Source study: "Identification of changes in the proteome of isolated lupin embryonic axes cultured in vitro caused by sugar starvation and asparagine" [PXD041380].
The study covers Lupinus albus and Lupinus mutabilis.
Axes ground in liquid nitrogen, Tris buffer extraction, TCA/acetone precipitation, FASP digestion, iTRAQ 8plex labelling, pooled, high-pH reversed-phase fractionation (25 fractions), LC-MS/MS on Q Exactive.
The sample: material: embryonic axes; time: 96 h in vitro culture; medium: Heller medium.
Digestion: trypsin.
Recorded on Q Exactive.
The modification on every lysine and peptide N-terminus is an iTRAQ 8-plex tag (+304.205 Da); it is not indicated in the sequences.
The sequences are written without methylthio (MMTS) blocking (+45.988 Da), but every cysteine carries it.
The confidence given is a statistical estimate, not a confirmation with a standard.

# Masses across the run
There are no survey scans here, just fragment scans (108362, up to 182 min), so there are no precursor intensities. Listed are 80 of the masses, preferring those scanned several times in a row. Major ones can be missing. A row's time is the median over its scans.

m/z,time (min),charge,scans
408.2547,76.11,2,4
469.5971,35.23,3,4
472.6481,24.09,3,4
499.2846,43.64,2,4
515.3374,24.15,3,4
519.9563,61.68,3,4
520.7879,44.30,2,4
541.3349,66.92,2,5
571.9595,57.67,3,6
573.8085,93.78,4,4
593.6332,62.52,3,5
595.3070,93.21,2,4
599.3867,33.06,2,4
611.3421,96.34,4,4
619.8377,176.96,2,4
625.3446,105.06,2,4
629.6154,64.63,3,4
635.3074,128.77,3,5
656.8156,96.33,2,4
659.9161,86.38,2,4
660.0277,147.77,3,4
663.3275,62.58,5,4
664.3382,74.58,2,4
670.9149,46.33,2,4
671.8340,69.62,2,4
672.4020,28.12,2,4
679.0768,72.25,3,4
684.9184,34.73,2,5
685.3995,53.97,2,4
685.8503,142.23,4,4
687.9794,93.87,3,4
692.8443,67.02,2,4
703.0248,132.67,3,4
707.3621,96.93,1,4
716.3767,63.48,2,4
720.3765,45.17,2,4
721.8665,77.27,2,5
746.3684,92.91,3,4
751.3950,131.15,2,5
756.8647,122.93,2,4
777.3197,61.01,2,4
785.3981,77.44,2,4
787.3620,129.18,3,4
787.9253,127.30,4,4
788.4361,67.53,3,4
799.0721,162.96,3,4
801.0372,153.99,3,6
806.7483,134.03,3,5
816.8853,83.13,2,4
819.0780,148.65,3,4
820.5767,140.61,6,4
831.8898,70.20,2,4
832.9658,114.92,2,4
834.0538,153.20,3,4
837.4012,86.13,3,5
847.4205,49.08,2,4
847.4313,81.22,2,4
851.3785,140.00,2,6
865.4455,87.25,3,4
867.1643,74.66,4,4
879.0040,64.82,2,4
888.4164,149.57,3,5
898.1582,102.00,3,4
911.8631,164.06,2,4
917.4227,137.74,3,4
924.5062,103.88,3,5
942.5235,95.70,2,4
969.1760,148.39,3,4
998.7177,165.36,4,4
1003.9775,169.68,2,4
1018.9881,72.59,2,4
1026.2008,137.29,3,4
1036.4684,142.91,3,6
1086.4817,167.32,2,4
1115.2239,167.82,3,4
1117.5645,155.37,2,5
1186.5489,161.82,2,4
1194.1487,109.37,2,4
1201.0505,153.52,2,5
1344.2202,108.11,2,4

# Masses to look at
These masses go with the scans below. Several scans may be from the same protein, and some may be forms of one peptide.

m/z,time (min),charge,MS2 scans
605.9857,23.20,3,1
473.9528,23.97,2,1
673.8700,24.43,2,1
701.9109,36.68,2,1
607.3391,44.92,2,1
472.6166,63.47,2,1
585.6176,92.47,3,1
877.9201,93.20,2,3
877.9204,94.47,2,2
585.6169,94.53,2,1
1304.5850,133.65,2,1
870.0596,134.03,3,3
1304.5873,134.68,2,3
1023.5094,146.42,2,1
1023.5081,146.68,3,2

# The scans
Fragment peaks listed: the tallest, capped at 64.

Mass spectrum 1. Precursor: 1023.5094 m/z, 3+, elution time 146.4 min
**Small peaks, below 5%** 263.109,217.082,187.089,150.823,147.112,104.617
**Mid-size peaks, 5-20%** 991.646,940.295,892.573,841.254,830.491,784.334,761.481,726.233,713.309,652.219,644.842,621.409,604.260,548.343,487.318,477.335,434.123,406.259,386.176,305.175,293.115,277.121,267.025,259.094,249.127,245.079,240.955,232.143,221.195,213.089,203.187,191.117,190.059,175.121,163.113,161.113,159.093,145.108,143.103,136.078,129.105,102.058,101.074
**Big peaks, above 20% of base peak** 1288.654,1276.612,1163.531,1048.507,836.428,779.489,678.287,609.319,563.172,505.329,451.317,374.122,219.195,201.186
Marked peaks: 175.121 = y1+, 232.143 = y2+, 406.259 = b1+, 477.335 = a2+, 487.318 = b2-H2O+, 505.329 = b2+, 830.491 = b5+, 836.428 = y8+, 1048.507 = y10+, 1163.531 = y11+, 1276.612 = y12+, 1288.654 = b10+
Proposed peptides:
1. TVPLDGSNEAFEEVLDPDFGESAIGR (confidence 90%)
From: Alkaline/neutral invertase (LLUT_LOCUS7953, A0AAV1WCY6, Lupinus luteus)

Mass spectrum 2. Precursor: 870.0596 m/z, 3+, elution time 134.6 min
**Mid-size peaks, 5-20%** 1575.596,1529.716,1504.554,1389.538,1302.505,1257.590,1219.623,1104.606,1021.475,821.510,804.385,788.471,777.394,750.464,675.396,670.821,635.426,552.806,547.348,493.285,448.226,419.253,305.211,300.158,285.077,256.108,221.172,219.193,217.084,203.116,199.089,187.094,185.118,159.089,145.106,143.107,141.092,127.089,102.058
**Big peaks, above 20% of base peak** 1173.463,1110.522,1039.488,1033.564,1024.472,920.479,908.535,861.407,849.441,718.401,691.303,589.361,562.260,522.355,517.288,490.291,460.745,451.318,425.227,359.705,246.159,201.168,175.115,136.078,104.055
Marked peaks: 104.055 = imm. M, 136.078 = imm. Y, 246.159 = y2+, 305.211 = whole tag, 419.253 = b1+, 490.291 = b2+, 562.260 = y5+, 589.361 = b3+, 691.303 = y6+, 718.401 = b4+, 804.385 = y7+, 849.441 = b5+, 861.407 = y8+, 920.479 = b6+, 1024.472 = y9+, 1033.564 = b7+, 1104.606 = b8+, 1173.463 = y10+, 1219.623 = b9+, 1302.505 = y11+, 1389.538 = y12+, 1504.554 = y13+, 1575.596 = y14+
Proposed peptides:
1. NAVEMALADSECYGLENSDAR (confidence 99%)
From: transaldolase (Lalb_Chr05g0225581, A0A6A5MP80, Lupinus albus)

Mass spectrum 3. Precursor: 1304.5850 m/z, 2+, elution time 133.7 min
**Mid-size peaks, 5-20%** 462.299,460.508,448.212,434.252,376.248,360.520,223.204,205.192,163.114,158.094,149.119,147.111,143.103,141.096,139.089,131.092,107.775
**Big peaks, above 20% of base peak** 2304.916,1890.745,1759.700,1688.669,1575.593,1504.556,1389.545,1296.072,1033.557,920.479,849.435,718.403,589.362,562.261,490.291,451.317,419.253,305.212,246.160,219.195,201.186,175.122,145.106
Same neutral mass as scan 2, in a different charge state. Recurring here: that scan's b5+, b6+, b7+, y2+, y5+, y12+, y13+ and y14+.
Marked peaks: 158.094 = y1-NH3+, 175.122 = y1+, 246.160 = y2+, 305.212 = whole tag, 419.253 = b1+, 448.212 = y4+, 462.299 = a2+, 490.291 = b2+, 562.261 = y5+, 589.362 = b3+, 718.403 = b4+, 849.435 = b5+, 920.479 = b6+, 1033.557 = b7+, 1296.072 = p-NH3++, 1389.545 = y12+, 1504.556 = y13+, 1575.593 = y14+, 1688.669 = y15+, 1759.700 = y16+, 1890.745 = y17+
Proposed peptides:
1. NAVEMALADSECYGLENSDAR (confidence 99%)
From: transaldolase (Lalb_Chr05g0225581, A0A6A5MP80, Lupinus albus)

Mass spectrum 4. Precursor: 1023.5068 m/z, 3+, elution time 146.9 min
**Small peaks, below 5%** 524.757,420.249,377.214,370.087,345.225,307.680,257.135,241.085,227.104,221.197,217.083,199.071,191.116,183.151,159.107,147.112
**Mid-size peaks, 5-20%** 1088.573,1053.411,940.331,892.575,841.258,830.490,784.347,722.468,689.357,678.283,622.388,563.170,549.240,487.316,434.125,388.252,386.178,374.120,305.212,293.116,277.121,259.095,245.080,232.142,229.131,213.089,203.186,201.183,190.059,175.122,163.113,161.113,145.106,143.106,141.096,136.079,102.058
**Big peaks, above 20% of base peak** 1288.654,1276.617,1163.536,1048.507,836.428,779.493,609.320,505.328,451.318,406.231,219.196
The same precursor as scan 1. The peaks in common include that scan's b5+, b10+, y1+, y2+, y8+, y10+, y11+ and y12+.
Marked peaks: 175.122 = y1+, 232.142 = y2+, 305.212 = whole tag, 345.225 = y3+, 487.316 = b2-H2O+, 505.328 = b2+, 524.757 = y10++, 689.357 = y7+, 830.490 = b5+, 836.428 = y8+, 1048.507 = y10+, 1163.536 = y11+, 1276.617 = y12+, 1288.654 = b10+
Proposed peptides:
1. TVPLDGSNEAFEEVLDPDFGESAIGR (confidence 90%)
From: Alkaline/neutral invertase (LLUT_LOCUS7953, A0AAV1WCY6, Lupinus luteus)

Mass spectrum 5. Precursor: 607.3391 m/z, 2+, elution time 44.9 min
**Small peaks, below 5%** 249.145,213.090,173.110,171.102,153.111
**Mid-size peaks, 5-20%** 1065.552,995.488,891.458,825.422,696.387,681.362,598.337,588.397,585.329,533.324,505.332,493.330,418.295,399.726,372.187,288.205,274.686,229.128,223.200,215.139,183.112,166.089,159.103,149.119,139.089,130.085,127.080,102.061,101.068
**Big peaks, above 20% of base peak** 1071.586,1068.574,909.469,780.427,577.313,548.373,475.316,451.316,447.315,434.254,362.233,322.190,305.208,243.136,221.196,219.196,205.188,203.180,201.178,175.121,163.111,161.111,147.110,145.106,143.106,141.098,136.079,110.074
Marked peaks: 136.079 = imm. Y, 175.121 = y1+, 288.205 = y2+, 434.254 = b1+, 505.332 = a2+, 533.324 = b2+, 598.337 = p-H2O++, 681.362 = y5+, 696.387 = b3+, 780.427 = y6+, 825.422 = b4+
Proposed peptides:
1. EVYETLR (confidence 90%)
From: Putative Acid phosphatase, AcpA, alkaline-phosphatase-like, core domain-containing protein (Lalb_Chr05g0217851, A0A6A4QJ87, Lupinus albus)

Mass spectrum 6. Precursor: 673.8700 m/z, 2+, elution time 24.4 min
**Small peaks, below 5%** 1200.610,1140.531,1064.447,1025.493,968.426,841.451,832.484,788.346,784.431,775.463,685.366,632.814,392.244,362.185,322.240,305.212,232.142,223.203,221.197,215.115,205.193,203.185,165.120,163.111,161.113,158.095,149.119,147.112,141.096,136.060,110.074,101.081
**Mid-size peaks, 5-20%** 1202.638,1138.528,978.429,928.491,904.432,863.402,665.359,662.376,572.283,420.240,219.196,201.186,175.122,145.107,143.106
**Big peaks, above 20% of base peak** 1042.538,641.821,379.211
Marked peaks: 158.095 = y1-NH3+, 175.122 = y1+, 305.212 = whole tag, 572.283 = y5+, 662.376 = b4+, 665.359 = p-NH3++, 685.366 = y6+, 775.463 = b5+, 784.431 = y7+, 832.484 = b6+, 841.451 = y8+, 928.491 = y9+
Proposed peptides:
1. NSGVIGPNER (confidence 99%)
From: threonine synthase (Lalb_Chr07g0181011, A0A6A5MT00, Lupinus albus)

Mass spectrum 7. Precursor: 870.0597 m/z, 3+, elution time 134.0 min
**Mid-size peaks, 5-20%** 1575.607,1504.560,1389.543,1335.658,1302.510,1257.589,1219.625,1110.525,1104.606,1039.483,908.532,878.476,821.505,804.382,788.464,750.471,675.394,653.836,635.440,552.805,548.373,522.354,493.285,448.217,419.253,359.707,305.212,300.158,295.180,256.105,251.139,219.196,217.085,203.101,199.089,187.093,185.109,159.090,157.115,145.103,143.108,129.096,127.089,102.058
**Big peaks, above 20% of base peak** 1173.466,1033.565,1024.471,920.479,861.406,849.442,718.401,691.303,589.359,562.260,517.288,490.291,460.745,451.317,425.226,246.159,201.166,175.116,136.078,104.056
Same precursor as scan 2. The peaks in common include scan 2's y7+, y8+, y9+, y10+, y11+, y12+, y13+ and y14+.
Marked peaks: 136.078 = imm. Y, 175.116 = y1+, 246.159 = y2+, 300.158 = AVE internal, 305.212 = whole tag, 419.253 = b1+, 448.217 = y4+, 490.291 = b2+, 562.260 = y5+, 589.359 = b3+, 691.303 = y6+, 718.401 = b4+, 804.382 = y7+, 849.442 = b5+, 861.406 = y8+, 920.479 = b6+, 1024.471 = y9+, 1033.565 = b7+, 1104.606 = b8+, 1173.466 = y10+, 1219.625 = b9+, 1302.510 = y11+, 1389.543 = y12+, 1504.560 = y13+, 1575.607 = y14+
Proposed peptides:
1. NAVEMALADSECYGLENSDAR (confidence 99%)
From: transaldolase (Lalb_Chr05g0225581, A0A6A5MP80, Lupinus albus)

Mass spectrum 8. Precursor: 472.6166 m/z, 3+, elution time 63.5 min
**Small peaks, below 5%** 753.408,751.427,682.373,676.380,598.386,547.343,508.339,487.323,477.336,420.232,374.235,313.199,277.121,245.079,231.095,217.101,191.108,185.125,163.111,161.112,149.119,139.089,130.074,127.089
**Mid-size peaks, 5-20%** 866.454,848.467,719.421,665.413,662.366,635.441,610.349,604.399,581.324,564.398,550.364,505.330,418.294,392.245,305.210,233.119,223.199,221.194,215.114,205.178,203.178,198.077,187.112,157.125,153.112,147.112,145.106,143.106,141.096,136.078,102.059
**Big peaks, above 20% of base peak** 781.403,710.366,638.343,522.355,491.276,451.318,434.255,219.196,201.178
Marked peaks: 305.210 = whole tag, 434.255 = b1+, 451.318 = y1+, 505.330 = y2-NH3+, 522.355 = y2+, 581.324 = b2+, 635.441 = y3+, 682.373 = a3+, 710.366 = b3+, 753.408 = a4+, 781.403 = b4+
Proposed peptides:
1. EFEALAK (confidence 90%)
From: caffeate O-methyltransferase (Lalb_Chr08g0239551, A0A6A5MBH4, Lupinus albus)

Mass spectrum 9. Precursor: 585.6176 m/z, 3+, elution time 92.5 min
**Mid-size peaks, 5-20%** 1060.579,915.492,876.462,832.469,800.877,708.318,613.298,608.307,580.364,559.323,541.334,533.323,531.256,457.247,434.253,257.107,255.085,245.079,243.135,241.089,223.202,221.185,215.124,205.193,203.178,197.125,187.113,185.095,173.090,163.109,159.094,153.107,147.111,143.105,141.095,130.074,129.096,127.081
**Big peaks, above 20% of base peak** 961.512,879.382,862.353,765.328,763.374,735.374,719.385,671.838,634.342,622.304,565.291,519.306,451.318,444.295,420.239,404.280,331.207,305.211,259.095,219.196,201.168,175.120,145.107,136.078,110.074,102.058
Marked peaks: 175.120 = y1+, 305.211 = whole tag, 331.207 = y3+, 420.239 = b1+, 444.295 = y4+, 519.306 = b2+, 559.323 = y5+, 634.342 = b3+, 708.318 = y6+, 763.374 = b4+, 765.328 = y7+, 862.353 = y8-NH3+, 876.462 = b5+, 879.382 = y8+
Proposed peptides:
1. DVDEINGCDIGVR (confidence 99%)
From: 4-hydroxy-4-methyl-2-oxoglutarate aldolase (Lalb_Chr01g0020411, A0A6A4R9R9, Lupinus albus)

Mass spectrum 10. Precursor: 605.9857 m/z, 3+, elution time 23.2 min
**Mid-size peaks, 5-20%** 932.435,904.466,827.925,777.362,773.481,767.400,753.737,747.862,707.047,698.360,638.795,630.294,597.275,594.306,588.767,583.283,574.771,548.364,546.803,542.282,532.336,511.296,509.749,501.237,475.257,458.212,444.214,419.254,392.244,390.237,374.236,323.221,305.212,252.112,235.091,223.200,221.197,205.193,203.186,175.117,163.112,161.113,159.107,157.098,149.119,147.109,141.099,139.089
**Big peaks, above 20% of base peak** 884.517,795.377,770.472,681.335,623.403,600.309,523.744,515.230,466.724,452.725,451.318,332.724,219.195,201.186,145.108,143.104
Marked peaks: 305.212 = whole tag, 392.244 = b1+, 451.318 = y1+, 458.212 = b6-NH3++, 466.724 = b6++, 515.230 = b7-NH3++, 523.744 = b7++, 588.767 = b8-NH3++, 597.275 = b8++, 600.309 = p-NH3+++, 623.403 = y3+, 638.795 = b9-H2O++, 681.335 = b4+, 770.472 = y4+, 777.362 = b5-H2O+, 795.377 = b5+, 884.517 = y5+, 932.435 = b6+
Proposed peptides:
1. SSSDNHNFTAK (confidence 99%)
From: threonine synthase (Lalb_Chr07g0181011, A0A6A5MT00, Lupinus albus)

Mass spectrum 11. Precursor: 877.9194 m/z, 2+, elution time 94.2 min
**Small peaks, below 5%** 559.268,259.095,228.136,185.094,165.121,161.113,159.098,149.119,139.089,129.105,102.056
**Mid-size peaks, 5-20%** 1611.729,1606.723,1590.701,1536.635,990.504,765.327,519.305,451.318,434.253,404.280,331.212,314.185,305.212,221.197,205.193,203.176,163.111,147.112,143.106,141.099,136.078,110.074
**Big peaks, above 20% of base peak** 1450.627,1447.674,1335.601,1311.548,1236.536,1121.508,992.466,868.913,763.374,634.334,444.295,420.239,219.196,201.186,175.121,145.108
The same neutral mass as scan 9, at another charge, but 2 min later. The peaks in common include scan 9's b1+, b2+, b3+, b4+, y1+, y3+ and y4+.
Marked peaks: 102.056 = imm. E, 175.121 = y1+, 228.136 = IN internal, 305.212 = whole tag, 314.185 = y3-NH3+, 331.212 = y3+, 420.239 = b1+, 444.295 = y4+, 519.305 = b2+, 634.334 = b3+, 763.374 = b4+, 868.913 = p-H2O++, 990.504 = b6+, 992.466 = y9+, 1121.508 = y10+, 1236.536 = y11+, 1311.548 = b9+, 1335.601 = y12+
Proposed peptides:
1. DVDEINGCDIGVR (confidence 99%)
From: 4-hydroxy-4-methyl-2-oxoglutarate aldolase (Lalb_Chr01g0020411, A0A6A4R9R9, Lupinus albus)

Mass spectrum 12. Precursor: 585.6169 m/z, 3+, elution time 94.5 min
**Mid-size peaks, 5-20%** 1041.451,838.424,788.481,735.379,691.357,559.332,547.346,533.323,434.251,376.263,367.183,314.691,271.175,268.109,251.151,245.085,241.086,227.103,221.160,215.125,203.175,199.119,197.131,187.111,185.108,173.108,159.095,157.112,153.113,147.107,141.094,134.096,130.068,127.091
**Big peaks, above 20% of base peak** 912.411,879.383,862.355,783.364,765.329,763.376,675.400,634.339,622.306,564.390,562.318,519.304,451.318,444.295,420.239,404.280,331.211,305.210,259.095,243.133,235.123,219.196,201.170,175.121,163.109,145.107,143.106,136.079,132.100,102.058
The same precursor as scan 9, but 2 min later. Recurring here: scan 9's b2+, b3+, b4+, y1+, y3+, y4+, y7+ and y8+.
Marked peaks: 175.121 = y1+, 331.211 = y3+, 420.239 = b1+, 444.295 = y4+, 519.304 = b2+, 634.339 = b3+, 735.379 = a4+, 763.376 = b4+, 765.329 = y7+, 862.355 = y8-NH3+, 879.383 = y8+
Proposed peptides:
1. DVDEINGCDIGVR (confidence 99%)
From: 4-hydroxy-4-methyl-2-oxoglutarate aldolase (Lalb_Chr01g0020411, A0A6A4R9R9, Lupinus albus)

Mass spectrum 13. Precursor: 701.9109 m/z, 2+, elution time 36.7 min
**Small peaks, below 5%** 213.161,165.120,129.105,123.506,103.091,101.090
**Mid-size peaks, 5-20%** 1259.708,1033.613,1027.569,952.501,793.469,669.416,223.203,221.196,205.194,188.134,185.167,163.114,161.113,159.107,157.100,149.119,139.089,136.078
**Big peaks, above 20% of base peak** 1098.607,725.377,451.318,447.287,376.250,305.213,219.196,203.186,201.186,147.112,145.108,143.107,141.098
Marked peaks: 136.078 = imm. Y, 305.213 = whole tag, 376.250 = b1+, 447.287 = b2+, 451.318 = y1+, 725.377 = b4+, 793.469 = y4+, 952.501 = b6+, 1027.569 = y6+
Proposed peptides:
1. AAYDINK (confidence 65%)
From: Carboxypeptidase (Lalb_Chr03g0024121, A0A6A4QU05, Lupinus albus), if the peptide is right

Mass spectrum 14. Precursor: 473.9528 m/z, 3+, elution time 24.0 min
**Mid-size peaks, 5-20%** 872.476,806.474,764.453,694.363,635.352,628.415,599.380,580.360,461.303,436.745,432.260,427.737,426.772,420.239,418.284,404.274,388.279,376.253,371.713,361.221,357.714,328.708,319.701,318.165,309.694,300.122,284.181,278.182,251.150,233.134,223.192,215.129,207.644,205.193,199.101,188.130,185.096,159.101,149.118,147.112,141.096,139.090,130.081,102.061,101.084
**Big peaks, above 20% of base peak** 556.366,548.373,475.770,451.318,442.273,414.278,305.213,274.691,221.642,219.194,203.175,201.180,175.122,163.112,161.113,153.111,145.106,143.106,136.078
Marked peaks: 221.642 = b1++, 274.691 = y2++, 278.182 = b2++, 305.213 = whole tag, 319.701 = b3-H2O++, 328.708 = b3++, 414.278 = a1+, 427.737 = b5-H2O++, 436.745 = b5++, 442.273 = b1+, 451.318 = y1+, 548.373 = y2+, 628.415 = a3+, 764.453 = y4+, 872.476 = b5+
Proposed peptides:
1. HLTTDPK (confidence 95%)
From: Putative proteasome activator complex subunit 4 domain, proteasome activator Blm10, mid region (Lalb_Chr18g0050431, A0A6A4NXN4, Lupinus albus)

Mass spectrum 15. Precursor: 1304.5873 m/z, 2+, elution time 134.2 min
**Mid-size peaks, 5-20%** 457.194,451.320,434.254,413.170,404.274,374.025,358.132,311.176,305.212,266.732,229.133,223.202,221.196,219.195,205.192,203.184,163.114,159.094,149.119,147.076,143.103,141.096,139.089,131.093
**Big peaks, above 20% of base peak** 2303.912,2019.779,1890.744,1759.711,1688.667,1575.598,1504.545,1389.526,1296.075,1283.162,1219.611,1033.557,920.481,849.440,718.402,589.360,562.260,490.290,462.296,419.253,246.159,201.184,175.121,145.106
The same neutral mass as scan 7, in a different charge state and at about the same time. Recurring here: that scan's b7+, b9+, y1+, y2+, y5+, y12+, y13+ and y14+.
Marked peaks: 175.121 = y1+, 229.133 = y2-NH3+, 246.159 = y2+, 305.212 = whole tag, 419.253 = b1+, 462.296 = a2+, 490.290 = b2+, 562.260 = y5+, 589.360 = b3+, 718.402 = b4+, 849.440 = b5+, 920.481 = b6+, 1033.557 = b7+, 1219.611 = b9+, 1296.075 = p-NH3++, 1389.526 = y12+, 1504.545 = y13+, 1575.598 = y14+, 1688.667 = y15+, 1759.711 = y16+, 1890.744 = y17+, 2019.779 = y18+
Proposed peptides:
1. NAVEMALADSECYGLENSDAR (confidence 99%)
From: transaldolase (Lalb_Chr05g0225581, A0A6A5MP80, Lupinus albus)

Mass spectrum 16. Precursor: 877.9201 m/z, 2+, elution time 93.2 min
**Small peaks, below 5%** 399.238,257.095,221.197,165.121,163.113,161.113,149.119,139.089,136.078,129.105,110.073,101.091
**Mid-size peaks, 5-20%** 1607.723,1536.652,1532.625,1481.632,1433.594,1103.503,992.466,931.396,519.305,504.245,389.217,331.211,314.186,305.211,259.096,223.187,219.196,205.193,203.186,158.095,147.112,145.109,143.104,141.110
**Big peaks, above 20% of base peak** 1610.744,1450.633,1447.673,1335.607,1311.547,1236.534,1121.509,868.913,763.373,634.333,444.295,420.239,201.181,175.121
The same precursor as scan 11. Shared peaks include scan 11's b9+, y1+, y3+, y4+, y9+, y10+, y11+ and y12+.
Marked peaks: 158.095 = y1-NH3+, 175.121 = y1+, 305.211 = whole tag, 314.186 = y3-NH3+, 331.211 = y3+, 420.239 = b1+, 444.295 = y4+, 519.305 = b2+, 634.333 = b3+, 763.373 = b4+, 868.913 = p-H2O++, 992.466 = y9+, 1103.503 = y10-H2O+, 1121.509 = y10+, 1236.534 = y11+, 1311.547 = b9+, 1335.607 = y12+, 1481.632 = b11+
Proposed peptides:
1. DVDEINGCDIGVR (confidence 99%)
From: 4-hydroxy-4-methyl-2-oxoglutarate aldolase (Lalb_Chr01g0020411, A0A6A4R9R9, Lupinus albus)

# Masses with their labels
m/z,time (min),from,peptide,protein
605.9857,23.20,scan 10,SSSDNHNFTAK,threonine synthase (A0A6A5MT00)
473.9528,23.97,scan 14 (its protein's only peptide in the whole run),HLTTDPK,"Putative proteasome activator complex subunit 4 domain, proteasome activator Blm10, mid region (A0A6A4NXN4) (rests on one peptide)"
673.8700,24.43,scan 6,NSGVIGPNER,threonine synthase (A0A6A5MT00)
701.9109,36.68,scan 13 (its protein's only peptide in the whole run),AAYDINK (uncertain),"Carboxypeptidase (A0A6A4QU05), if the peptide is right (rests on one peptide)"
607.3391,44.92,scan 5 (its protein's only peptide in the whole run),EVYETLR,"Putative Acid phosphatase, AcpA, alkaline-phosphatase-like, core domain-containing protein (A0A6A4QJ87) (rests on one peptide)"
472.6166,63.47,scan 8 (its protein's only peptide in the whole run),EFEALAK,caffeate O-methyltransferase (A0A6A5MBH4) (rests on one peptide)
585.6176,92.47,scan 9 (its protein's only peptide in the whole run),DVDEINGCDIGVR,4-hydroxy-4-methyl-2-oxoglutarate aldolase (A0A6A4R9R9) (rests on one peptide)
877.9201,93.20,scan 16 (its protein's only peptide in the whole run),DVDEINGCDIGVR,4-hydroxy-4-methyl-2-oxoglutarate aldolase (A0A6A4R9R9) (rests on one peptide)
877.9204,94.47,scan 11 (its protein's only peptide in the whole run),DVDEINGCDIGVR,4-hydroxy-4-methyl-2-oxoglutarate aldolase (A0A6A4R9R9) (rests on one peptide)
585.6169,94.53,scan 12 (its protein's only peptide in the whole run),DVDEINGCDIGVR,4-hydroxy-4-methyl-2-oxoglutarate aldolase (A0A6A4R9R9) (rests on one peptide)
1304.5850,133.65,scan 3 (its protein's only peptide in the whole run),NAVEMALADSECYGLENSDAR,transaldolase (A0A6A5MP80) (rests on one peptide)
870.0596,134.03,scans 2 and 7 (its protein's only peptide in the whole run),NAVEMALADSECYGLENSDAR,transaldolase (A0A6A5MP80) (rests on one peptide)
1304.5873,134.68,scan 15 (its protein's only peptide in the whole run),NAVEMALADSECYGLENSDAR,transaldolase (A0A6A5MP80) (rests on one peptide)
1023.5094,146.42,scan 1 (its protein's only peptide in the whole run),TVPLDGSNEAFEEVLDPDFGESAIGR,Alkaline/neutral invertase (A0AAV1WCY6) (rests on one peptide)
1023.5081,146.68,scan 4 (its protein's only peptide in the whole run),TVPLDGSNEAFEEVLDPDFGESAIGR,Alkaline/neutral invertase (A0AAV1WCY6) (rests on one peptide)

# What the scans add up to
- Scans 6 and 10: 2 peptides of threonine synthase (Lalb_Chr07g0181011, A0A6A5MT00, Lupinus albus). These scans cover residues 65-75 and 450-459 of its 517 residues.